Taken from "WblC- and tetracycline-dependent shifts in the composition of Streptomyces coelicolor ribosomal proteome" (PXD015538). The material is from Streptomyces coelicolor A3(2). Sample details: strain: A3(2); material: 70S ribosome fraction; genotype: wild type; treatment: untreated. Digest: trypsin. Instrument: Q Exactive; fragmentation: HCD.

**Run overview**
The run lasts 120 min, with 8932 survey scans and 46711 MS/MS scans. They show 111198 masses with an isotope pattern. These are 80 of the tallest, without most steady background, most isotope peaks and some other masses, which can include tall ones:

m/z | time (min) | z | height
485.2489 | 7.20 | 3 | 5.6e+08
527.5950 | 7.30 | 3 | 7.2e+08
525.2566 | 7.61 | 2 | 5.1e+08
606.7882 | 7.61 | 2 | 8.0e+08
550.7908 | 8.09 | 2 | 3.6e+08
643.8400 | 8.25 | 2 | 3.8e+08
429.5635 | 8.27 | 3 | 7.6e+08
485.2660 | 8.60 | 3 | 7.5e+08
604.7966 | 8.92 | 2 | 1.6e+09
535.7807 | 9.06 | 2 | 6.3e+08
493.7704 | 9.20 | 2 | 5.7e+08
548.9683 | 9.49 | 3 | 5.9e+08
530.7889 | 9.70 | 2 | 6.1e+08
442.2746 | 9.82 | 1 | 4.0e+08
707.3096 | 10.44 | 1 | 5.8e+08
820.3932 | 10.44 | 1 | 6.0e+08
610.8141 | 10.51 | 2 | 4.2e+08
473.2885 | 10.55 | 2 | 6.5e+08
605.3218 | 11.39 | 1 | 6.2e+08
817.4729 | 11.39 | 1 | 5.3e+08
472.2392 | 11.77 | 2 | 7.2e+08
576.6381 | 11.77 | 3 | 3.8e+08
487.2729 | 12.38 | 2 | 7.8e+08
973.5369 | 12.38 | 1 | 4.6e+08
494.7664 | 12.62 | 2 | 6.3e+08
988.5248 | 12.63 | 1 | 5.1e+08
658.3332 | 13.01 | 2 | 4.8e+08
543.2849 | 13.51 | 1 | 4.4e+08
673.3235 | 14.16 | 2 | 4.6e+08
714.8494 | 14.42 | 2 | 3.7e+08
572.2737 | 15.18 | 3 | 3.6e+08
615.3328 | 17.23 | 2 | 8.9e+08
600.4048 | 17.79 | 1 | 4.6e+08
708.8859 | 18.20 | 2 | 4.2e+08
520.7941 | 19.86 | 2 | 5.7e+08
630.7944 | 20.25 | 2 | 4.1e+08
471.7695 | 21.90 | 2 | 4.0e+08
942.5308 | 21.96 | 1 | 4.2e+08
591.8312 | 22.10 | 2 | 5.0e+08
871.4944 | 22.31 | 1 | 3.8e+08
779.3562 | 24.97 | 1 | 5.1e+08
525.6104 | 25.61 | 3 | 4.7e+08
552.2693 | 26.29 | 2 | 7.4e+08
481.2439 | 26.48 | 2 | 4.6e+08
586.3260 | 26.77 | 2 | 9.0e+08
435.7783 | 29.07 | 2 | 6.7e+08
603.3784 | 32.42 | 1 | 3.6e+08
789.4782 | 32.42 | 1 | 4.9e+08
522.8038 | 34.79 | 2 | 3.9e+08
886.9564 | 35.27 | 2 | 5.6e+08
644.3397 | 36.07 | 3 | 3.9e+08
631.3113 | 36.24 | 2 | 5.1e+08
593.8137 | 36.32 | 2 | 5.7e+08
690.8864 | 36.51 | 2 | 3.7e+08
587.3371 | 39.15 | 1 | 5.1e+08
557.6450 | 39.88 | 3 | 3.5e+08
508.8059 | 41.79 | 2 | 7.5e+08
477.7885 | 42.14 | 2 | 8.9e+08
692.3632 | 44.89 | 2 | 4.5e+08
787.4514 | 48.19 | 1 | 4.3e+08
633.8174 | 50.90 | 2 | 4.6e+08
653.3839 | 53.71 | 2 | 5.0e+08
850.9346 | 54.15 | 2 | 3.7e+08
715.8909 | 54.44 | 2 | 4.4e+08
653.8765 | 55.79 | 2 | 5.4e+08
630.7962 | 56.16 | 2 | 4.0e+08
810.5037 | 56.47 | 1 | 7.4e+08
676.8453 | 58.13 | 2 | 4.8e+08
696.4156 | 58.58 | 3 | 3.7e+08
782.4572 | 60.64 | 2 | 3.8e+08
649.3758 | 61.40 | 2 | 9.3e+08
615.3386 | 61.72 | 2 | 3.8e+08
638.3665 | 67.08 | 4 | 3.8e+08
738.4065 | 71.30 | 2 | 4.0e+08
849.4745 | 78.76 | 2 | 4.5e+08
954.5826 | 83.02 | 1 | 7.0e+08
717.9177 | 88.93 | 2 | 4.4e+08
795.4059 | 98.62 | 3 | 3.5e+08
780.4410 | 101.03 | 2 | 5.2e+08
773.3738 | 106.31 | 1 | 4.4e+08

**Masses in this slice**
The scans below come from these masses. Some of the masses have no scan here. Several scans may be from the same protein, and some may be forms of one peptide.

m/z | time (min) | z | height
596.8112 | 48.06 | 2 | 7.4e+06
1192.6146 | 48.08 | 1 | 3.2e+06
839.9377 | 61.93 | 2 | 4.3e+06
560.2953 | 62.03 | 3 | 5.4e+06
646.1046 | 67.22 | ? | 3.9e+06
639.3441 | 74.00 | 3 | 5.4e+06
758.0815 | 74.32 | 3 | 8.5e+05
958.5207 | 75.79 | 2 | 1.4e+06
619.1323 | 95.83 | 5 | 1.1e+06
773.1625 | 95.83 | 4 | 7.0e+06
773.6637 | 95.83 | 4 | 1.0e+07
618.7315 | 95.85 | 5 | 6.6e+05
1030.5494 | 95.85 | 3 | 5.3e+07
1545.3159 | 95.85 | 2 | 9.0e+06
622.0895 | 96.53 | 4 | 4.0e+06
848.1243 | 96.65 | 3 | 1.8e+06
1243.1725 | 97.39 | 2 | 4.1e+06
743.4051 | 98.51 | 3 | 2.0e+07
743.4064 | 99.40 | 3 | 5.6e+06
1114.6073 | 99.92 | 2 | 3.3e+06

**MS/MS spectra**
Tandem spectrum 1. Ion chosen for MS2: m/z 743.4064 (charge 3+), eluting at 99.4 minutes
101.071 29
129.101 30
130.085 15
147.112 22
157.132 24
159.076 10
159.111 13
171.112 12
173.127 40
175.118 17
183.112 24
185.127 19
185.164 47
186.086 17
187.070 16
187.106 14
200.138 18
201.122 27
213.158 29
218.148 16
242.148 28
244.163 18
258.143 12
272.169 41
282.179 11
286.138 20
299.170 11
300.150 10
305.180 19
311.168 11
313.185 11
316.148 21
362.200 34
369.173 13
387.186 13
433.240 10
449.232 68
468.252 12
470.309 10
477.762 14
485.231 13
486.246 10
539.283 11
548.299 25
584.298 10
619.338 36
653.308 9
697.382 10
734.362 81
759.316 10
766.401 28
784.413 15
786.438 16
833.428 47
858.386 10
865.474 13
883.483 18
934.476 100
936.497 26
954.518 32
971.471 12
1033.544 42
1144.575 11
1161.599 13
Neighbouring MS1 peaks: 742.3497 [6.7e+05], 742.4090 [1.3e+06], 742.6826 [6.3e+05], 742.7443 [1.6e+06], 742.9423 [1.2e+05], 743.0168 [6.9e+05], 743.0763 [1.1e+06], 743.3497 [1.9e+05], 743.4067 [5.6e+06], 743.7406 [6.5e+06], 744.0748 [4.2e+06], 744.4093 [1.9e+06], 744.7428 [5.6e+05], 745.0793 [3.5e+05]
Match: VLGQGEISVALQVTVDAVSGSAK
P(correct): 0.99
Protein: Large ribosomal subunit protein uL15 (rplO, P46787)
Ions assigned:
101.071 29 imm. Q
129.101 30 y1-H2O
130.085 15 y1-NH3
147.112 22 y1
157.132 24 int. AL-CO
159.076 10 int. SA
159.111 13 int. SV-CO
171.112 12 int. LG
173.127 40 ?
175.118 17 ?
183.112 24 ?
185.127 19 int. AL
185.164 47 a2
186.086 17 int. GQ
187.070 16 int. GE
187.106 14 int. SV
200.138 18 y2-H2O
201.122 27 y2-NH3
213.158 29 b2
218.148 16 y2
242.148 28 int. LQ
244.163 18 ?
258.143 12 int. SVA
272.169 41 ?
282.179 11 ?
286.138 20 int. VDA
299.170 11 int. LGQ
300.150 10 ?
305.180 19 y3
311.168 11 ?
313.185 11 int. ALQ
316.148 21 int. TVD
362.200 34 y4
369.173 13 ?
387.186 13 int. GEIS
433.240 10 ?
449.232 68 y5
468.252 12 ?
470.309 10 ?
477.762 14 ?
485.231 13 ?
486.246 10 ?
539.283 11 ?
548.299 25 y6
584.298 10 b6
619.338 36 y7
653.308 9 ?
697.382 10 b7
734.362 81 y8
759.316 10 ?
766.401 28 b8-H2O
784.413 15 b8
786.438 16 ?
833.428 47 y9
858.386 10 ?
865.474 13 b9-H2O
883.483 18 b9
934.476 100 y10
936.497 26 ?
954.518 32 b10
971.471 12 ?
1033.544 42 y11
1144.575 11 y12-NH3
1161.599 13 y12

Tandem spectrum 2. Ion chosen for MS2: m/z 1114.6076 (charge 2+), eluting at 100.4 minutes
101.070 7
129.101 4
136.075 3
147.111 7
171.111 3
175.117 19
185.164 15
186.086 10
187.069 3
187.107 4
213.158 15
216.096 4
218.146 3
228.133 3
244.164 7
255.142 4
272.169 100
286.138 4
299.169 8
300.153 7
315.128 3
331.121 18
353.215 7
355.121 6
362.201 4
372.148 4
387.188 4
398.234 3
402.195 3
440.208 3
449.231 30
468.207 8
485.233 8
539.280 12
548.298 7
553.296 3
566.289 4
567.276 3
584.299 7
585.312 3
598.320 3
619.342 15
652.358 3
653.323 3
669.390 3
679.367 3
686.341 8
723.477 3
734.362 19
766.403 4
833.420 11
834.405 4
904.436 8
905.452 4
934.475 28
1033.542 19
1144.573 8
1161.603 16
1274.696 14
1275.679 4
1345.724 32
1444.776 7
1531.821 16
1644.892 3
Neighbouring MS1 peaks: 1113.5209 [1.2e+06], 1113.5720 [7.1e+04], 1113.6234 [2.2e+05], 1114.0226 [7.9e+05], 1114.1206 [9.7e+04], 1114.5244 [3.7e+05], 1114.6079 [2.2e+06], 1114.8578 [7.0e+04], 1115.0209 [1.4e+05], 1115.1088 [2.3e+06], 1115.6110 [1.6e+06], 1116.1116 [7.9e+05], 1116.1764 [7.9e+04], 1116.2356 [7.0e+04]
Same neutral mass as scan 1, at another charge. The peaks in common include that scan's y5, y6, y7, y8, y9, y10, y11 and y12.
Match: VLGQGEISVALQVTVDAVSGSAK
P(correct): 0.99
Protein: Large ribosomal subunit protein uL15 (rplO, P46787)
Ions assigned:
101.070 7 imm. Q
129.101 4 y1-H2O
136.075 3 ?
147.111 7 y1
171.111 3 int. LG
175.117 19 ?
185.164 15 a2
186.086 10 int. GQ
187.069 3 int. GE
187.107 4 int. SV
213.158 15 b2
216.096 4 int. GSA
218.146 3 y2
228.133 3 int. QV
244.164 7 ?
255.142 4 ?
272.169 100 ?
286.138 4 int. VDA
299.169 8 int. LGQ
300.153 7 int. GEI
315.128 3 int. QGE
331.121 18 ?
353.215 7 ?
355.121 6 ?
362.201 4 y4
372.148 4 int. GQGE
387.188 4 ?
398.234 3 b4
402.195 3 ?
440.208 3 ?
449.231 30 y5
468.207 8 ?
485.233 8 ?
539.280 12 ?
548.298 7 y6
553.296 3 ?
566.289 4 b6-H2O
567.276 3 b6-NH3
584.299 7 b6
585.312 3 ?
598.320 3 ?
619.342 15 y7
652.358 3 ?
653.323 3 ?
669.390 3 ?
679.367 3 b7-H2O
686.341 8 ?
723.477 3 ?
734.362 19 y8
766.403 4 b8-H2O
833.420 11 y9
834.405 4 ?
904.436 8 ?
905.452 4 ?
934.475 28 y10
1033.542 19 y11
1144.573 8 y12-NH3
1161.603 16 y12
1274.696 14 y13
1275.679 4 ?
1345.724 32 y14
1444.776 7 y15
1531.821 16 y16
1644.892 3 y17

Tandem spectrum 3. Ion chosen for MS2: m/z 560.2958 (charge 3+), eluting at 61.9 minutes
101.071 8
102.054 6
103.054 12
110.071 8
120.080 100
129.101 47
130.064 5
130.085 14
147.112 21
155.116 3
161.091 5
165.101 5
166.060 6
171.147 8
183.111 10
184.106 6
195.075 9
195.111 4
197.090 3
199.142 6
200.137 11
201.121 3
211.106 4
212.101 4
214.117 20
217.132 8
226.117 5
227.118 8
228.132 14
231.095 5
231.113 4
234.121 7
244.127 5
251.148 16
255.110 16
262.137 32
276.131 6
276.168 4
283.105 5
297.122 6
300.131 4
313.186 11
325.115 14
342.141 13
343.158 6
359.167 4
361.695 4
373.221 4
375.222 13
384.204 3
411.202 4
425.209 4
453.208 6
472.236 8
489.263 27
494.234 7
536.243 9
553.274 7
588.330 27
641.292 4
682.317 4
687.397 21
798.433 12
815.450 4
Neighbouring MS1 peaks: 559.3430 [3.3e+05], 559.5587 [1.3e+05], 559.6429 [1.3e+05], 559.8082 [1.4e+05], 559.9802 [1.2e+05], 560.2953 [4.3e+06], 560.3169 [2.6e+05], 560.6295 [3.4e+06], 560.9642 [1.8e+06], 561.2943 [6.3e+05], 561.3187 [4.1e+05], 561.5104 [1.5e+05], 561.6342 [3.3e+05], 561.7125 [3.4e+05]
Match: NPFKTEFQVVNLDK
P(correct): 0.99
Protein: Large ribosomal subunit protein uL15 (rplO, P46787)
Ions assigned:
101.071 8 imm. Q
102.054 6 imm. E
103.054 12 ?
110.071 8 ?
120.080 100 imm. F
129.101 47 y1-H2O
130.064 5 ?
130.085 14 y1-NH3
147.112 21 y1
155.116 3 ?
161.091 5 ?
165.101 5 ?
166.060 6 ?
171.147 8 int. VV-CO
183.111 10 ?
184.106 6 a2
195.075 9 b2-NH3
195.111 4 ?
197.090 3 ?
199.142 6 int. VV
200.137 11 int. QV-CO
201.121 3 ?
211.106 4 ?
212.101 4 b2
214.117 20 int. VN
217.132 8 ?
226.117 5 ?
227.118 8 ?
228.132 14 int. QV
231.095 5 int. TE
231.113 4 ?
234.121 7 ?
244.127 5 y2-H2O
251.148 16 ?
255.110 16 ?
262.137 32 y2
276.131 6 int. FQ
276.168 4 int. FK
283.105 5 ?
297.122 6 ?
300.131 4 ?
313.186 11 int. VVN
325.115 14 ?
342.141 13 b3-NH3
343.158 6 int. NLD
359.167 4 b3
361.695 4 ?
373.221 4 int. PFK
375.222 13 y3
384.204 3 ?
411.202 4 ?
425.209 4 ?
453.208 6 ?
472.236 8 y4-NH3
489.263 27 y4
494.234 7 ?
536.243 9 ?
553.274 7 ?
588.330 27 y5
641.292 4 ?
682.317 4 ?
687.397 21 y6
798.433 12 y7-NH3
815.450 4 y7

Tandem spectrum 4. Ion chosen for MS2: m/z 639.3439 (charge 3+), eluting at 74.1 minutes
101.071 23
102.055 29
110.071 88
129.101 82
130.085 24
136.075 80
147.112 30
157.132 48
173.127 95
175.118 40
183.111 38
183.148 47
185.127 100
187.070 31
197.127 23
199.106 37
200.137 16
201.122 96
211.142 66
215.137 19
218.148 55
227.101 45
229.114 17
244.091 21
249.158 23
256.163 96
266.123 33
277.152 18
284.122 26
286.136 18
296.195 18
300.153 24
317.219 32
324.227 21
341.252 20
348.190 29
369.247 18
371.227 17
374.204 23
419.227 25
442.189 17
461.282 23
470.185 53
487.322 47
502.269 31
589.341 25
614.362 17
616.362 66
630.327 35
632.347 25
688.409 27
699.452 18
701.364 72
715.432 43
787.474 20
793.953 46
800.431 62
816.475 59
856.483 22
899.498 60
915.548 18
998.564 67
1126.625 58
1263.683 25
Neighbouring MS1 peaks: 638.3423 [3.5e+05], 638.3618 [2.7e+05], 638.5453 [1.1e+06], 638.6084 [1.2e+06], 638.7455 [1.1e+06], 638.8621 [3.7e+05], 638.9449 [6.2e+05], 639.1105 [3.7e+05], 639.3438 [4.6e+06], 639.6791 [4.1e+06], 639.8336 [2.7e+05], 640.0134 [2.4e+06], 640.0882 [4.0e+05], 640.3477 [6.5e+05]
Match: LAALYPEGGEVTVEGLVAK
P(correct): 0.90
Protein: Large ribosomal subunit protein uL15 (rplO, P46787)
Ions assigned:
101.071 23 ?
102.055 29 imm. E
110.071 88 ?
129.101 82 y1-H2O
130.085 24 y1-NH3
136.075 80 imm. Y
147.112 30 y1
157.132 48 a2
173.127 95 ?
175.118 40 ?
183.111 38 ?
183.148 47 ?
185.127 100 b2
187.070 31 ?
197.127 23 ?
199.106 37 ?
200.137 16 y2-H2O
201.122 96 y2-NH3
211.142 66 ?
215.137 19 ?
218.148 55 y2
227.101 45 ?
229.114 17 ?
244.091 21 int. EGG
249.158 23 ?
256.163 96 b3
266.123 33 ?
277.152 18 ?
284.122 26 int. PEG
286.136 18 int. GEV
296.195 18 ?
300.153 24 int. EGL
317.219 32 y3
324.227 21 ?
341.252 20 a4
348.190 29 int. ALY
369.247 18 b4
371.227 17 ?
374.204 23 int. LYP
419.227 25 int. AALY
442.189 17 ?
461.282 23 ?
470.185 53 int. PEGGE
487.322 47 y5
502.269 31 ?
589.341 25 ?
614.362 17 ?
616.362 66 y6
630.327 35 ?
632.347 25 ?
688.409 27 ?
699.452 18 ?
701.364 72 ?
715.432 43 y7
787.474 20 ?
793.953 46 ?
800.431 62 ?
816.475 59 y8
856.483 22 ?
899.498 60 ?
915.548 18 y9
998.564 67 ?
1126.625 58 ?
1263.683 25 ?

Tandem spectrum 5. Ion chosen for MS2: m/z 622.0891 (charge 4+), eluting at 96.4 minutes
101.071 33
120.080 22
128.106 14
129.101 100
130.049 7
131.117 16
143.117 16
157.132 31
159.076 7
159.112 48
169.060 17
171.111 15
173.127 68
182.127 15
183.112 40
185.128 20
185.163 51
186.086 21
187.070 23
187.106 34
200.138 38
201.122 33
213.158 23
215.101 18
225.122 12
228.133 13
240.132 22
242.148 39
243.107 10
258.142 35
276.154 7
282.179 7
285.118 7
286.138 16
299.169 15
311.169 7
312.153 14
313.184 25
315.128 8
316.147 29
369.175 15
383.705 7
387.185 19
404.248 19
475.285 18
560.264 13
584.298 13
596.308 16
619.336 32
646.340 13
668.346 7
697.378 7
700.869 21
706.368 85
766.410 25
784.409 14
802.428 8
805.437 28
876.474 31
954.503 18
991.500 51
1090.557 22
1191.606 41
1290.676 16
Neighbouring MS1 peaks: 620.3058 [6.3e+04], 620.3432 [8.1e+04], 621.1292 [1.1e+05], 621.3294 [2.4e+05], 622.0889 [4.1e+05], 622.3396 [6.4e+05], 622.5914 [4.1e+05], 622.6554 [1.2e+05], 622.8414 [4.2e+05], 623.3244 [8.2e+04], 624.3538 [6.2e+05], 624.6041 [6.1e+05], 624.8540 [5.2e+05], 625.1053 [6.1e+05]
Relative to scan 2, the neutral mass is about 257.13 Da heavier. The peaks in common include scan 2's b2 and b6. Shifted by that mass: scan 2's y1 to 404.25 (y3 here), y2 to 475.29 (y4 here), y4 to 619.34 (y6 here), y5 to 706.37 (y7 here), y6 to 805.44 (y8 here).
Match: VLGQGEISVALQVTVDAVSGSAKEK
P(correct): 0.99
Protein: Large ribosomal subunit protein uL15 (rplO, P46787)
Ions assigned:
101.071 33 imm. Q
120.080 22 ?
128.106 14 ?
129.101 100 y1-H2O
130.049 7 ?
131.117 16 ?
143.117 16 ?
157.132 31 ?
159.076 7 ?
159.112 48 ?
169.060 17 ?
171.111 15 ?
173.127 68 ?
182.127 15 ?
183.112 40 ?
185.128 20 ?
185.163 51 a2
186.086 21 ?
187.070 23 ?
187.106 34 ?
200.138 38 ?
201.122 33 ?
213.158 23 b2
215.101 18 ?
225.122 12 ?
228.133 13 ?
240.132 22 ?
242.148 39 ?
243.107 10 int. GQG
258.142 35 y2-H2O
276.154 7 y2
282.179 7 ?
285.118 7 ?
286.138 16 int. VDA
299.169 15 int. LGQ
311.169 7 ?
312.153 14 ?
313.184 25 int. ALQ
315.128 8 int. QGE
316.147 29 int. TVD
369.175 15 ?
383.705 7 ?
387.185 19 int. GEIS
404.248 19 y3
475.285 18 y4
560.264 13 ?
584.298 13 b6
596.308 16 y12^2
619.336 32 y6
646.340 13 ?
668.346 7 ?
697.378 7 b7
700.869 21 y14-H2O^2
706.368 85 y7
766.410 25 y15^2
784.409 14 b8
802.428 8 ?
805.437 28 y8
876.474 31 y9
954.503 18 b10
991.500 51 y10
1090.557 22 y11
1191.606 41 y12
1290.676 16 y13

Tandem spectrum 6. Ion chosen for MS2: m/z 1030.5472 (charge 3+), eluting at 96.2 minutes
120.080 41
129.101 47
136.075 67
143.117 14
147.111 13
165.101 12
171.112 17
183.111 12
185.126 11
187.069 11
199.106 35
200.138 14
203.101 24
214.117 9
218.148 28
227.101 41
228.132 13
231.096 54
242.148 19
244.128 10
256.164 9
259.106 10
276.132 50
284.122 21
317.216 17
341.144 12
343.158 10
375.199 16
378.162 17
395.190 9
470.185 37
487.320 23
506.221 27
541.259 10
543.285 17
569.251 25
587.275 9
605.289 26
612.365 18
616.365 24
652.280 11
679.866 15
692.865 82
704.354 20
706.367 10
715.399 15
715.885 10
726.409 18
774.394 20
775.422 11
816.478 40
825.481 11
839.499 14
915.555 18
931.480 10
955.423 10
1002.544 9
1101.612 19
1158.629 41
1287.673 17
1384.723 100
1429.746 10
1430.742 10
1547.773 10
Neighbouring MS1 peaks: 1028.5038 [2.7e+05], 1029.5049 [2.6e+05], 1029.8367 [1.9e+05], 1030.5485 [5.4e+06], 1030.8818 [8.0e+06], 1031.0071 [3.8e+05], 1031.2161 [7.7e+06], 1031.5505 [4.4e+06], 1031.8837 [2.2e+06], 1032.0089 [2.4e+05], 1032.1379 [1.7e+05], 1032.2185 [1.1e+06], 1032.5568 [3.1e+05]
Against scan 4, this peptide measures about 1173.61 Da heavier. Recurring here: scan 4's y1, y2, y3, y5, y6, y8 and y9. Shifted by that mass: scan 4's b3 to 1429.75 (b13 here).
Match: TEFQVVNLDKLAALYPEGGEVTVEGLVAK
P(correct): 0.99
Protein: Large ribosomal subunit protein uL15 (rplO, P46787)
Ions assigned:
120.080 41 imm. F
129.101 47 y1-H2O
136.075 67 imm. Y
143.117 14 int. GL-CO
147.111 13 y1
165.101 12 ?
171.112 17 int. GL
183.111 12 ?
185.126 11 int. LA
187.069 11 int. EG
199.106 35 int. PE-CO
200.138 14 y2-H2O
203.101 24 a2
214.117 9 int. VN
218.148 28 y2
227.101 41 int. PE
228.132 13 int. QV
231.096 54 b2
242.148 19 ?
244.128 10 int. DK
256.164 9 int. LAA
259.106 10 ?
276.132 50 int. FQ
284.122 21 int. PEG
317.216 17 y3
341.144 12 int. PEGG
343.158 10 int. NLD
375.199 16 int. FQV
378.162 17 b3
395.190 9 ?
470.185 37 int. PEGGE
487.320 23 y5
506.221 27 b4
541.259 10 ?
543.285 17 ?
569.251 25 int. PEGGEV
587.275 9 b5-H2O
605.289 26 b5
612.365 18 ?
616.365 24 y6
652.280 11 ?
679.866 15 b12^2
692.865 82 y14^2
704.354 20 b6
706.367 10 b13-H2O^2
715.399 15 ?
715.885 10 ?
726.409 18 ?
774.394 20 y15^2
775.422 11 ?
816.478 40 y8
825.481 11 ?
839.499 14 ?
915.555 18 y9
931.480 10 b8
955.423 10 ?
1002.544 9 ?
1101.612 19 y11
1158.629 41 y12
1287.673 17 b11
1384.723 100 y14
1429.746 10 b13
1430.742 10 b13 13C
1547.773 10 y15

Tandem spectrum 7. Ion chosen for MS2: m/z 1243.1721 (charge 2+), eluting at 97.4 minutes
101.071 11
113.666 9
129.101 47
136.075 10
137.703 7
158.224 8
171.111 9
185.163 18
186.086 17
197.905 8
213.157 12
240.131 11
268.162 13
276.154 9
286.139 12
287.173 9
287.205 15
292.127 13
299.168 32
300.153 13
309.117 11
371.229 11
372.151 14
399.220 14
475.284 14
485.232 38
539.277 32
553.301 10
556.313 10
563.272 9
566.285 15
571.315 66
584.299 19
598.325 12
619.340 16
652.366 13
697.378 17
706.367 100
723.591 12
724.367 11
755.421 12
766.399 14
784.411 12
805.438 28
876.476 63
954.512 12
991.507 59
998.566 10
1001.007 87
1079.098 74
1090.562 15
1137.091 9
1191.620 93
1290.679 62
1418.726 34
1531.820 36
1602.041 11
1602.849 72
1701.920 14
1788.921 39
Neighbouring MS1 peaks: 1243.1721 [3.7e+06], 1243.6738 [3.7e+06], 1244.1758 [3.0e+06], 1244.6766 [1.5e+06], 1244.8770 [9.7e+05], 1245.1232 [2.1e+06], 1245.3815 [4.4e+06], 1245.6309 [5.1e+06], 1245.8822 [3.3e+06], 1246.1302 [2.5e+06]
Same neutral mass as scan 5, in a different charge state. The peaks in common include scan 5's y6, y7, y8, y9, y10, y11, y12 and y13.
Match: VLGQGEISVALQVTVDAVSGSAKEK
P(correct): 0.99
Protein: Large ribosomal subunit protein uL15 (rplO, P46787)
Ions assigned:
101.071 11 imm. Q
113.666 9 ?
129.101 47 y1-H2O
136.075 10 ?
137.703 7 ?
158.224 8 ?
171.111 9 int. LG
185.163 18 a2
186.086 17 int. GQ
197.905 8 ?
213.157 12 b2
240.131 11 ?
268.162 13 ?
276.154 9 y2
286.139 12 int. VDA
287.173 9 ?
287.205 15 ?
292.127 13 ?
299.168 32 int. LGQ
300.153 13 int. GEI
309.117 11 ?
371.229 11 ?
372.151 14 ?
399.220 14 ?
475.284 14 y4
485.232 38 ?
539.277 32 ?
553.301 10 ?
556.313 10 ?
563.272 9 ?
566.285 15 b6-H2O
571.315 66 ?
584.299 19 b6
598.325 12 ?
619.340 16 y6
652.366 13 ?
697.378 17 b7
706.367 100 y7
723.591 12 ?
724.367 11 ?
755.421 12 ?
766.399 14 b8-H2O
784.411 12 b8
805.438 28 y8
876.476 63 y9
954.512 12 b10
991.507 59 y10
998.566 10 ?
1001.007 87 ?
1079.098 74 ?
1090.562 15 y11
1137.091 9 y23^2
1191.620 93 y12
1290.679 62 y13
1418.726 34 y14
1531.820 36 y15
1602.041 11 ?
1602.849 72 y16
1701.920 14 y17
1788.921 39 y18

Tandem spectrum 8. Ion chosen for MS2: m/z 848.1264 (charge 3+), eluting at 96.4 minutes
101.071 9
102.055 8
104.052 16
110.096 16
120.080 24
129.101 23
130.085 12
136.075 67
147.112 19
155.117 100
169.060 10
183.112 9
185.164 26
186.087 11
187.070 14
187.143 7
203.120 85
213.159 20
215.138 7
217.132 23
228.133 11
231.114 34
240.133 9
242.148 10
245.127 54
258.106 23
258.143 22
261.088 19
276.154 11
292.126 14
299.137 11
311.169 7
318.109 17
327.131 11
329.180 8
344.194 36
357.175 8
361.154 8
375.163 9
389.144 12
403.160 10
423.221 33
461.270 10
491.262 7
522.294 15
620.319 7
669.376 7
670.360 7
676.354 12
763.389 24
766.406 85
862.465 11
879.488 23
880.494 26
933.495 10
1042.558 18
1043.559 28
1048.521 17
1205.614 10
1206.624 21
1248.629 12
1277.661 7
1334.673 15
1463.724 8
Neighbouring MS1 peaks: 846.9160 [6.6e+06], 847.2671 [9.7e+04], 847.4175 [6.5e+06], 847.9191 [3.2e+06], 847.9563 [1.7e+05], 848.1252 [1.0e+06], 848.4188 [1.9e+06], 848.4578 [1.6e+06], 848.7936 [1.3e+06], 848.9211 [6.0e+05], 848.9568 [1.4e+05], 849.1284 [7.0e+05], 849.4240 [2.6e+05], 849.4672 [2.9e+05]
Match: VLGQGEISVALQVTVDAVSGSAK(cam)EK
P(correct): 0.40
Protein: Large ribosomal subunit protein uL15 (rplO, P46787), if the peptide is right
Ions assigned:
101.071 9 imm. Q
102.055 8 imm. E
104.052 16 ?
110.096 16 ?
120.080 24 ?
129.101 23 y1-H2O
130.085 12 y1-NH3
136.075 67 ?
147.112 19 y1
155.117 100 ?
169.060 10 ?
183.112 9 ?
185.164 26 a2
186.087 11 ?
187.070 14 ?
187.143 7 ?
203.120 85 ?
213.159 20 b2
215.138 7 ?
217.132 23 ?
228.133 11 ?
231.114 34 ?
240.133 9 ?
242.148 10 ?
245.127 54 ?
258.106 23 ?
258.143 22 y2-H2O
261.088 19 ?
276.154 11 y2
292.126 14 ?
299.137 11 ?
311.169 7 int. QVT-H2O
318.109 17 ?
327.131 11 ?
329.180 8 int. QVT
344.194 36 ?
357.175 8 ?
361.154 8 ?
375.163 9 ?
389.144 12 ?
403.160 10 ?
423.221 33 y8-NH3^2
461.270 10 y3
491.262 7 ?
522.294 15 ?
620.319 7 ?
669.376 7 ?
670.360 7 ?
676.354 12 y6
763.389 24 y7
766.406 85 b8-H2O
862.465 11 y8
879.488 23 ?
880.494 26 ?
933.495 10 y9
1042.558 18 ?
1043.559 28 ?
1048.521 17 y10
1205.614 10 ?
1206.624 21 ?
1248.629 12 y12
1277.661 7 ?
1334.673 15 ?
1463.724 8 ?

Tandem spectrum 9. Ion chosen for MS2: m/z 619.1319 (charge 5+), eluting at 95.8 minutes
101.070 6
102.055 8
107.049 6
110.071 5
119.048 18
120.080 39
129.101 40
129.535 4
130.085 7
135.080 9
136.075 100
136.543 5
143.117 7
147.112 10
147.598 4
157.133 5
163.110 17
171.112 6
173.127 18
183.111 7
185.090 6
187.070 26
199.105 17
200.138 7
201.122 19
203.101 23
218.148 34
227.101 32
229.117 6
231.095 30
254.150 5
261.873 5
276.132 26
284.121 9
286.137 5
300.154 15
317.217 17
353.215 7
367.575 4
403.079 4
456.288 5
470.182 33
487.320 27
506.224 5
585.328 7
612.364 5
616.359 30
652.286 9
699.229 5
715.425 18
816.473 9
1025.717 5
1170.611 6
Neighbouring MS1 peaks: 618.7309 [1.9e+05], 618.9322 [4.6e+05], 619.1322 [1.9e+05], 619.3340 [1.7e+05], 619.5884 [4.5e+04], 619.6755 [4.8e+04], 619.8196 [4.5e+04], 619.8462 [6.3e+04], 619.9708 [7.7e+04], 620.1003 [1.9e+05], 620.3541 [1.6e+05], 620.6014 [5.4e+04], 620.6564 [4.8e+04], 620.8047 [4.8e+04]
Match: TEFQVVNLDKLAALYPEGGEVTVEGLVAK picked at isotope +2
P(correct): 0.90
Protein: Large ribosomal subunit protein uL15 (rplO, P46787)
Ions assigned:
101.070 6 imm. Q
102.055 8 imm. E
107.049 6 ?
110.071 5 ?
119.048 18 ?
120.080 39 imm. F
129.101 40 y1-H2O
129.535 4 ?
130.085 7 y1-NH3
135.080 9 ?
136.075 100 imm. Y
136.543 5 ?
143.117 7 int. GL-CO
147.112 10 y1
147.598 4 ?
157.133 5 ?
163.110 17 ?
171.112 6 int. GL
173.127 18 ?
183.111 7 ?
185.090 6 ?
187.070 26 int. EG
199.105 17 int. PE-CO
200.138 7 y2-H2O
201.122 19 y2-NH3
203.101 23 a2
218.148 34 y2
227.101 32 int. PE
229.117 6 int. LD
231.095 30 b2
254.150 5 ?
261.873 5 ?
276.132 26 int. FQ
284.121 9 int. PEG
286.137 5 int. GEV
300.154 15 int. EGL
317.217 17 y3
353.215 7 ?
367.575 4 ?
403.079 4 ?
456.288 5 ?
470.182 33 int. PEGGE
487.320 27 y5
506.224 5 b4
585.328 7 ?
612.364 5 ?
616.359 30 y6
652.286 9 ?
699.229 5 ?
715.425 18 y7
816.473 9 y8
1025.717 5 ?
1170.611 6 ?

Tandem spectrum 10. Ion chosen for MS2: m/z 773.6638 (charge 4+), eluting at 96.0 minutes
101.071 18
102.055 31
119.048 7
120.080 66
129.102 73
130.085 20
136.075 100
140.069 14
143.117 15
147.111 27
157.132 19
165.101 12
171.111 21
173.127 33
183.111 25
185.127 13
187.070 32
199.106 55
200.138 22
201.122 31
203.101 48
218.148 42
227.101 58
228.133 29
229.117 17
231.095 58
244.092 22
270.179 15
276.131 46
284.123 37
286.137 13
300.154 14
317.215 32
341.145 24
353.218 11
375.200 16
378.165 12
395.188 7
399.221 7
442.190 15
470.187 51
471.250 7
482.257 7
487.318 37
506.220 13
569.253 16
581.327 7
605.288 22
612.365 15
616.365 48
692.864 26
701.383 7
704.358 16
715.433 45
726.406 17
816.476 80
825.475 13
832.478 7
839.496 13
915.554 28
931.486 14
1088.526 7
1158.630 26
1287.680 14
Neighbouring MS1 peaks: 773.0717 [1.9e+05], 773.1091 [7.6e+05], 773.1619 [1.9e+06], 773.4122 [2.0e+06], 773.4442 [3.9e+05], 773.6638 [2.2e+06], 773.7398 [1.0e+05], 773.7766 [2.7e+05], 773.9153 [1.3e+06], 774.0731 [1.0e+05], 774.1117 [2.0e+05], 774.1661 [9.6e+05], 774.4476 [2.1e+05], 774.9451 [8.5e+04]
Match: TEFQVVNLDKLAALYPEGGEVTVEGLVAK picked at isotope +2
P(correct): 0.98
Protein: Large ribosomal subunit protein uL15 (rplO, P46787)
Ions assigned:
101.071 18 imm. Q
102.055 31 imm. E
119.048 7 ?
120.080 66 imm. F
129.102 73 y1-H2O
130.085 20 y1-NH3
136.075 100 imm. Y
140.069 14 ?
143.117 15 int. GL-CO
147.111 27 y1
157.132 19 int. LA-CO
165.101 12 ?
171.111 21 int. GL
173.127 33 ?
183.111 25 ?
185.127 13 int. LA
187.070 32 int. EG
199.106 55 int. PE-CO
200.138 22 y2-H2O
201.122 31 y2-NH3
203.101 48 a2
218.148 42 y2
227.101 58 int. PE
228.133 29 int. QV
229.117 17 int. LD
231.095 58 b2
244.092 22 int. EGG
270.179 15 int. GLV
276.131 46 int. FQ
284.123 37 int. PEG
286.137 13 int. GEV
300.154 14 int. EGL
317.215 32 y3
341.145 24 int. PEGG
353.218 11 ?
375.200 16 int. FQV
378.165 12 b3
395.188 7 ?
399.221 7 int. VEGL
442.190 15 ?
470.187 51 int. PEGGE
471.250 7 int. NLDK
482.257 7 ?
487.318 37 y5
506.220 13 b4
569.253 16 int. PEGGEV
581.327 7 ?
605.288 22 b5
612.365 15 ?
616.365 48 y6
692.864 26 y14^2
701.383 7 ?
704.358 16 b6
715.433 45 y7
726.406 17 ?
816.476 80 y8
825.475 13 ?
832.478 7 ?
839.496 13 ?
915.554 28 y9
931.486 14 b8
1088.526 7 ?
1158.630 26 y12
1287.680 14 b11

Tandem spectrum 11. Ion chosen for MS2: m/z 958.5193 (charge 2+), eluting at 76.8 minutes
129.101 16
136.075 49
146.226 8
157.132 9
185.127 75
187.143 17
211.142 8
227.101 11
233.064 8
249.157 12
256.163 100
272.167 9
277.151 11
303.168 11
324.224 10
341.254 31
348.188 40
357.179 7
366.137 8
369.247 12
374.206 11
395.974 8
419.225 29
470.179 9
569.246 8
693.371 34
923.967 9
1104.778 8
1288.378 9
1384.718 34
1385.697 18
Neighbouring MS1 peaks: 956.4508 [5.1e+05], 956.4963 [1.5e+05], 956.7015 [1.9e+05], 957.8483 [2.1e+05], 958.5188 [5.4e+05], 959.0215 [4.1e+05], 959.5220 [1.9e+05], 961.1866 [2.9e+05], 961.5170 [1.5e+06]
The same neutral mass as scan 4, in a different charge state, but 3 min later. Recurring here: that scan's b2, b3 and b4.
Match: LAALYPEGGEVTVEGLVAK
P(correct): 0.60
Protein: Large ribosomal subunit protein uL15 (rplO, P46787), if the peptide is right
Ions assigned:
129.101 16 y1-H2O
136.075 49 imm. Y
146.226 8 ?
157.132 9 a2
185.127 75 b2
187.143 17 ?
211.142 8 ?
227.101 11 int. PE
233.064 8 ?
249.157 12 ?
256.163 100 b3
272.167 9 ?
277.151 11 ?
303.168 11 ?
324.224 10 ?
341.254 31 a4
348.188 40 ?
357.179 7 ?
366.137 8 ?
369.247 12 b4
374.206 11 int. LYP
395.974 8 ?
419.225 29 ?
470.179 9 ?
569.246 8 ?
693.371 34 ?
923.967 9 ?
1104.778 8 ?
1288.378 9 ?
1384.718 34 y14
1385.697 18 ?

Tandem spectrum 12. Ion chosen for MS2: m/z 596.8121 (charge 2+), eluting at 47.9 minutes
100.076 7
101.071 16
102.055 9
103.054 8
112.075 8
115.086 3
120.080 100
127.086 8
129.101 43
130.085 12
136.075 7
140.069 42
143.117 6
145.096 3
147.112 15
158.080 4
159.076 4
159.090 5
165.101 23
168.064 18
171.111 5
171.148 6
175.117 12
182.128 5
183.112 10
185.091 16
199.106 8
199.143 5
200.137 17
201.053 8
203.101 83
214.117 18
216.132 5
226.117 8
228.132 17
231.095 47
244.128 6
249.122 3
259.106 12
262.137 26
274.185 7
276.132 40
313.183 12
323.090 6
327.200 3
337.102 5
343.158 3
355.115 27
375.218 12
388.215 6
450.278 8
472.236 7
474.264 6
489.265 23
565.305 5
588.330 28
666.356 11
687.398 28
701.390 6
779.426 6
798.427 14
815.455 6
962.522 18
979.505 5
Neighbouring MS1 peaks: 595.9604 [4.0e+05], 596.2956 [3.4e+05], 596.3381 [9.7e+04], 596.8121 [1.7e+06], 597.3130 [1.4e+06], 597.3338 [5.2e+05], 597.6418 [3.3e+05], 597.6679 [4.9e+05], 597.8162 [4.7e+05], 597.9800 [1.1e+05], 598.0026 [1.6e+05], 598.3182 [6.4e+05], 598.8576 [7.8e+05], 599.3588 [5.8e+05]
Compared with scan 3, this peptide measures about 486.26 Da lighter. The peaks in common include scan 3's y1, y2, y3, y4, y5, y6 and y7.
Match: TEFQVVNLDK
P(correct): 0.99
Protein: Large ribosomal subunit protein uL15 (rplO, P46787)
Ions assigned:
100.076 7 ?
101.071 16 imm. Q
102.055 9 imm. E
103.054 8 ?
112.075 8 ?
115.086 3 ?
120.080 100 imm. F
127.086 8 ?
129.101 43 y1-H2O
130.085 12 y1-NH3
136.075 7 ?
140.069 42 ?
143.117 6 ?
145.096 3 ?
147.112 15 y1
158.080 4 ?
159.076 4 ?
159.090 5 ?
165.101 23 ?
168.064 18 ?
171.111 5 ?
171.148 6 int. VV-CO
175.117 12 ?
182.128 5 ?
183.112 10 ?
185.091 16 ?
199.106 8 ?
199.143 5 int. VV
200.137 17 int. QV-CO
201.053 8 ?
203.101 83 a2
214.117 18 int. VN
216.132 5 ?
226.117 8 ?
228.132 17 int. QV
231.095 47 b2
244.128 6 y2-H2O
249.122 3 ?
259.106 12 ?
262.137 26 y2
274.185 7 ?
276.132 40 int. FQ
313.183 12 int. VVN
323.090 6 ?
327.200 3 int. QVV
337.102 5 ?
343.158 3 int. NLD
355.115 27 ?
375.218 12 y3
388.215 6 ?
450.278 8 ?
472.236 7 y4-NH3
474.264 6 int. FQVV
489.265 23 y4
565.305 5 ?
588.330 28 y5
666.356 11 ?
687.398 28 y6
701.390 6 ?
779.426 6 ?
798.427 14 y7-NH3
815.455 6 y7
962.522 18 y8
979.505 5 ?

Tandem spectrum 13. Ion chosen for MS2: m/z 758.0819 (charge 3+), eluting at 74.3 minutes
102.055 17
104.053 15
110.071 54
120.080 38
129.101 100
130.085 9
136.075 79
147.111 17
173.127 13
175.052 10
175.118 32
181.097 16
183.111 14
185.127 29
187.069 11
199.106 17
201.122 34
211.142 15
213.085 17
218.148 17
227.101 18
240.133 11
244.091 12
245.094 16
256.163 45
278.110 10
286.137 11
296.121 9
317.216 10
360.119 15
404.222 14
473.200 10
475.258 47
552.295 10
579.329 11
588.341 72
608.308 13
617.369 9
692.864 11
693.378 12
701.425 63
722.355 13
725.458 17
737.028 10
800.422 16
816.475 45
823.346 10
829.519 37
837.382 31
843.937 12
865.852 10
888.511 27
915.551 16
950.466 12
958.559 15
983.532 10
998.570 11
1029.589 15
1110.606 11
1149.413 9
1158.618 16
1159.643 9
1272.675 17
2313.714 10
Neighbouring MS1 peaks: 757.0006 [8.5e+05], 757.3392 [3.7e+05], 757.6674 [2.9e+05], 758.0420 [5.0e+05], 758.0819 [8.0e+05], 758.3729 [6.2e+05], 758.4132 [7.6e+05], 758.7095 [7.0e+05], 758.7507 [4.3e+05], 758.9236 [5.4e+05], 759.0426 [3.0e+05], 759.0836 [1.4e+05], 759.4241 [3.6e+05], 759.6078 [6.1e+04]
Relative to scan 4, this peptide measures about 356.21 Da heavier. Recurring here: that scan's y1, y2, y3, y8 and y9. Shifted by that mass: that scan's b4 to 725.46 (b7 here).
Match: LDKLAALYPEGGEVTVEGLVAK
P(correct): 0.90
Protein: Large ribosomal subunit protein uL15 (rplO, P46787)
Ions assigned:
102.055 17 imm. E
104.053 15 ?
110.071 54 ?
120.080 38 ?
129.101 100 y1-H2O
130.085 9 y1-NH3
136.075 79 imm. Y
147.111 17 y1
173.127 13 ?
175.052 10 ?
175.118 32 ?
181.097 16 ?
183.111 14 ?
185.127 29 ?
187.069 11 ?
199.106 17 ?
201.122 34 a2
211.142 15 ?
213.085 17 ?
218.148 17 y2
227.101 18 ?
240.133 11 ?
244.091 12 int. EGG
245.094 16 ?
256.163 45 int. LAA
278.110 10 ?
286.137 11 int. GEV
296.121 9 ?
317.216 10 y3
360.119 15 ?
404.222 14 ?
473.200 10 ?
475.258 47 ?
552.295 10 ?
579.329 11 ?
588.341 72 ?
608.308 13 ?
617.369 9 ?
692.864 11 y14^2
693.378 12 ?
701.425 63 ?
722.355 13 ?
725.458 17 b7
737.028 10 ?
800.422 16 ?
816.475 45 y8
823.346 10 ?
829.519 37 ?
837.382 31 ?
843.937 12 ?
865.852 10 ?
888.511 27 b8
915.551 16 y9
950.466 12 ?
958.559 15 ?
983.532 10 ?
998.570 11 ?
1029.589 15 ?
1110.606 11 ?
1149.413 9 ?
1158.618 16 y12
1159.643 9 ?
1272.675 17 ?
2313.714 10 ?

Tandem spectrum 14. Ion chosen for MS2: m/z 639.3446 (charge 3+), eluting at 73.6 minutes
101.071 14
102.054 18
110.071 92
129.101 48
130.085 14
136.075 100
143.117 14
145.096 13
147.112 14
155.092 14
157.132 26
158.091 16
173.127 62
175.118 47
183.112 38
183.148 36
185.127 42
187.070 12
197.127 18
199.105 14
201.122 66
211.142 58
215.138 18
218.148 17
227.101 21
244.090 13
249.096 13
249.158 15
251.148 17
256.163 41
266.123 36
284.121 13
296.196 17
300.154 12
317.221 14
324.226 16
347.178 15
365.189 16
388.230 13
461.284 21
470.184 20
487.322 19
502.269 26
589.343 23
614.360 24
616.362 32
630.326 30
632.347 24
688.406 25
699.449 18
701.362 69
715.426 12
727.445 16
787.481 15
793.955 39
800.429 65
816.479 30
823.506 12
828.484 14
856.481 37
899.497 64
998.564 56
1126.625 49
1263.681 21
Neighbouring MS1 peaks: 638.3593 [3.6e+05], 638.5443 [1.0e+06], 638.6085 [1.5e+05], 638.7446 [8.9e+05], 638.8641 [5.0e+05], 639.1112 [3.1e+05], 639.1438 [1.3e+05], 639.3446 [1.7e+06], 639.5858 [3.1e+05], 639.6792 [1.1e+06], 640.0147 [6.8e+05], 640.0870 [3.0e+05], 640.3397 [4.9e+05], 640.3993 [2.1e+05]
The same precursor as scan 4. The peaks in common include that scan's b3, y1, y2, y3, y5, y6, y7 and y8.
Match: LAALYPEGGEVTVEGLVAK
P(correct): 0.99
Protein: Large ribosomal subunit protein uL15 (rplO, P46787)
Ions assigned:
101.071 14 ?
102.054 18 imm. E
110.071 92 ?
129.101 48 y1-H2O
130.085 14 y1-NH3
136.075 100 imm. Y
143.117 14 ?
145.096 13 ?
147.112 14 y1
155.092 14 ?
157.132 26 a2
158.091 16 ?
173.127 62 ?
175.118 47 ?
183.112 38 ?
183.148 36 ?
185.127 42 b2
187.070 12 ?
197.127 18 ?
199.105 14 ?
201.122 66 y2-NH3
211.142 58 ?
215.138 18 ?
218.148 17 y2
227.101 21 ?
244.090 13 int. EGG
249.096 13 ?
249.158 15 ?
251.148 17 ?
256.163 41 b3
266.123 36 ?
284.121 13 int. PEG
296.196 17 ?
300.154 12 int. EGL
317.221 14 y3
324.226 16 ?
347.178 15 ?
365.189 16 ?
388.230 13 ?
461.284 21 ?
470.184 20 int. PEGGE
487.322 19 y5
502.269 26 ?
589.343 23 ?
614.360 24 ?
616.362 32 y6
630.326 30 ?
632.347 24 ?
688.406 25 ?
699.449 18 ?
701.362 69 ?
715.426 12 y7
727.445 16 ?
787.481 15 ?
793.955 39 ?
800.429 65 ?
816.479 30 y8
823.506 12 ?
828.484 14 ?
856.481 37 ?
899.497 64 ?
998.564 56 ?
1126.625 49 ?
1263.681 21 ?
Looks chimeric with: VRLTSGIEVTAYIPGEGHNLQEHSIVLVR [z=5] - y1 175.12, b6 614.36, b7 727.45, y7 823.51, b8 856.48

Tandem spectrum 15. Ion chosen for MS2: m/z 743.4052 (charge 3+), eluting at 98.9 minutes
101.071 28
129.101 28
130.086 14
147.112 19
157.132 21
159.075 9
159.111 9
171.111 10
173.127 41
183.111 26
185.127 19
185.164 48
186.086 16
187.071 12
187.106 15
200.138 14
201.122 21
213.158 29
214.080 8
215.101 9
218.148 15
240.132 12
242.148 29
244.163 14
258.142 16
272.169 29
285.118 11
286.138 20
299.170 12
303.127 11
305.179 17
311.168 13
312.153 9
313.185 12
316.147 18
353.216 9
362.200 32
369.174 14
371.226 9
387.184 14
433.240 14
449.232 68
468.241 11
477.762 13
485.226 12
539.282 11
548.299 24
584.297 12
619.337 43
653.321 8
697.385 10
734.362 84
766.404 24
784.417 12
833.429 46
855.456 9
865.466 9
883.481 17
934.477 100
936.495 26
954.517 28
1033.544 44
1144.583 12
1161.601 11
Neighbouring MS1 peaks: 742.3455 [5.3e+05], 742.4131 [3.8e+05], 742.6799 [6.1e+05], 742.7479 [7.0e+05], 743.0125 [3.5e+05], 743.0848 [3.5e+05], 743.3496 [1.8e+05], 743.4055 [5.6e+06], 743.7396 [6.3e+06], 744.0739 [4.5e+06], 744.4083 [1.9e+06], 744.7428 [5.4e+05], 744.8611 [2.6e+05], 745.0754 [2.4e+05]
The same precursor as scan 1. The peaks in common include that scan's y5, y6, y7, y8, y9, y10, y11 and y12.
Match: VLGQGEISVALQVTVDAVSGSAK
P(correct): 0.99
Protein: Large ribosomal subunit protein uL15 (rplO, P46787)
Ions assigned:
101.071 28 imm. Q
129.101 28 y1-H2O
130.086 14 y1-NH3
147.112 19 y1
157.132 21 int. AL-CO
159.075 9 int. SA
159.111 9 int. SV-CO
171.111 10 int. LG
173.127 41 ?
183.111 26 ?
185.127 19 int. AL
185.164 48 a2
186.086 16 int. GQ
187.071 12 int. GE
187.106 15 int. SV
200.138 14 y2-H2O
201.122 21 y2-NH3
213.158 29 b2
214.080 8 ?
215.101 9 int. VD
218.148 15 y2
240.132 12 int. SVA-H2O
242.148 29 int. LQ
244.163 14 ?
258.142 16 int. SVA
272.169 29 ?
285.118 11 ?
286.138 20 int. VDA
299.170 12 int. LGQ
303.127 11 int. SGSA
305.179 17 y3
311.168 13 ?
312.153 9 ?
313.185 12 int. ALQ
316.147 18 int. TVD
353.216 9 ?
362.200 32 y4
369.174 14 ?
371.226 9 int. ISVA
387.184 14 int. GEIS
433.240 14 ?
449.232 68 y5
468.241 11 ?
477.762 13 ?
485.226 12 ?
539.282 11 ?
548.299 24 y6
584.297 12 b6
619.337 43 y7
653.321 8 ?
697.385 10 b7
734.362 84 y8
766.404 24 b8-H2O
784.417 12 b8
833.429 46 y9
855.456 9 ?
865.466 9 b9-H2O
883.481 17 b9
934.477 100 y10
936.495 26 ?
954.517 28 b10
1033.544 44 y11
1144.583 12 y12-NH3
1161.601 11 y12

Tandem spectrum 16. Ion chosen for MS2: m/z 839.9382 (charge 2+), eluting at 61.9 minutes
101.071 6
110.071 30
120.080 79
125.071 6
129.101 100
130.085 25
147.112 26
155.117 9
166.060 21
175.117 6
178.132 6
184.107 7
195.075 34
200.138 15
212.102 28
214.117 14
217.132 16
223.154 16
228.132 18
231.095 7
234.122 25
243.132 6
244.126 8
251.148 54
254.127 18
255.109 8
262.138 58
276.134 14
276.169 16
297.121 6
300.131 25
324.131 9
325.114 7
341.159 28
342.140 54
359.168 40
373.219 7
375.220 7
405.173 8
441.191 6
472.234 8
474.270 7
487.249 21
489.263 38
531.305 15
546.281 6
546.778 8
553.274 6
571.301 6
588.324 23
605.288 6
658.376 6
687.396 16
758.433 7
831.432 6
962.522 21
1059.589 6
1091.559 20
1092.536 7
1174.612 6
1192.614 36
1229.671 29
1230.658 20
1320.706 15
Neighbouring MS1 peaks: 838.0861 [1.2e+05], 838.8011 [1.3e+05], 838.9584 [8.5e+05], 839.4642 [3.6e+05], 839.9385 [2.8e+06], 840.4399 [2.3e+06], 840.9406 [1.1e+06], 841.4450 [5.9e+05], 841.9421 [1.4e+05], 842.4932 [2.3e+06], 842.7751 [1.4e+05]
Same neutral mass as scan 3, at another charge and at about the same time. The peaks in common include that scan's b2, b3, y1, y2, y3, y4, y5 and y6.
Match: NPFKTEFQVVNLDK
P(correct): 0.99
Protein: Large ribosomal subunit protein uL15 (rplO, P46787)
Ions assigned:
101.071 6 imm. Q
110.071 30 ?
120.080 79 imm. F
125.071 6 ?
129.101 100 y1-H2O
130.085 25 y1-NH3
147.112 26 y1
155.117 9 ?
166.060 21 ?
175.117 6 ?
178.132 6 ?
184.107 7 a2
195.075 34 b2-NH3
200.138 15 int. QV-CO
212.102 28 b2
214.117 14 int. VN
217.132 16 ?
223.154 16 ?
228.132 18 int. QV
231.095 7 int. TE
234.122 25 ?
243.132 6 ?
244.126 8 y2-H2O
251.148 54 ?
254.127 18 ?
255.109 8 ?
262.138 58 y2
276.134 14 int. FQ
276.169 16 int. FK
297.121 6 ?
300.131 25 ?
324.131 9 ?
325.114 7 ?
341.159 28 b3-H2O
342.140 54 b3-NH3
359.168 40 b3
373.219 7 int. PFK
375.220 7 y3
405.173 8 int. EFQ
441.191 6 ?
472.234 8 y4-NH3
474.270 7 int. PFKT
487.249 21 ?
489.263 38 y4
531.305 15 ?
546.281 6 b9^2
546.778 8 b9^2 13C
553.274 6 ?
571.301 6 y5-NH3
588.324 23 y5
605.288 6 ?
658.376 6 ?
687.396 16 y6
758.433 7 ?
831.432 6 precursor-NH3^2
962.522 21 y8
1059.589 6 ?
1091.559 20 b9
1092.536 7 ?
1174.612 6 y10-H2O
1192.614 36 y10
1229.671 29 ?
1230.658 20 ?
1320.706 15 y11

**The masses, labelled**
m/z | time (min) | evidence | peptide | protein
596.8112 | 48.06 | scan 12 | TEFQVVNLDK | rplO
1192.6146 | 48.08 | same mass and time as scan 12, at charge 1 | TEFQVVNLDK | rplO
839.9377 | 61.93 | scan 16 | NPFKTEFQVVNLDK | rplO
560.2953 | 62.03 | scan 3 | NPFKTEFQVVNLDK | rplO
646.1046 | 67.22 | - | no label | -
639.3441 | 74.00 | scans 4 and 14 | LAALYPEGGEVTVEGLVAK | rplO
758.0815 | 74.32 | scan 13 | LDKLAALYPEGGEVTVEGLVAK | rplO
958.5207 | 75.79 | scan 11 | LAALYPEGGEVTVEGLVAK (uncertain) | rplO, if the peptide is right
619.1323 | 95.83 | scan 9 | TEFQVVNLDKLAALYPEGGEVTVEGLVAK picked at isotope +2 | rplO
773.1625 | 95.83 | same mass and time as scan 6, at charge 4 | TEFQVVNLDKLAALYPEGGEVTVEGLVAK | rplO
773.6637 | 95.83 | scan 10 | TEFQVVNLDKLAALYPEGGEVTVEGLVAK picked at isotope +2 | rplO
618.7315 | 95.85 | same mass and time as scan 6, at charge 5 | TEFQVVNLDKLAALYPEGGEVTVEGLVAK | rplO
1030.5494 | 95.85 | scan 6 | TEFQVVNLDKLAALYPEGGEVTVEGLVAK | rplO
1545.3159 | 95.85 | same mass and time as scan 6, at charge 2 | TEFQVVNLDKLAALYPEGGEVTVEGLVAK | rplO
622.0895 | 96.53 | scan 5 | VLGQGEISVALQVTVDAVSGSAKEK | rplO
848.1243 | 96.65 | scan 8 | VLGQGEISVALQVTVDAVSGSAK(cam)EK (only a guess) | rplO, if the peptide is right
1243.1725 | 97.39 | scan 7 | VLGQGEISVALQVTVDAVSGSAKEK | rplO
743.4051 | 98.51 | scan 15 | VLGQGEISVALQVTVDAVSGSAK | rplO
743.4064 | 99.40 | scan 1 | VLGQGEISVALQVTVDAVSGSAK | rplO
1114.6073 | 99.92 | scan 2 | VLGQGEISVALQVTVDAVSGSAK | rplO

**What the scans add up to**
- Scans 1, 2, 3, 4, 5, 6, 7, 9, 10, 12, 13, 14, 15 and 16: 7 peptides of Large ribosomal subunit protein uL15 (rplO, P46787). These scans cover residues 72-104 and 115-139 of its 151 residues. Scans 8 and 11 may belong here too.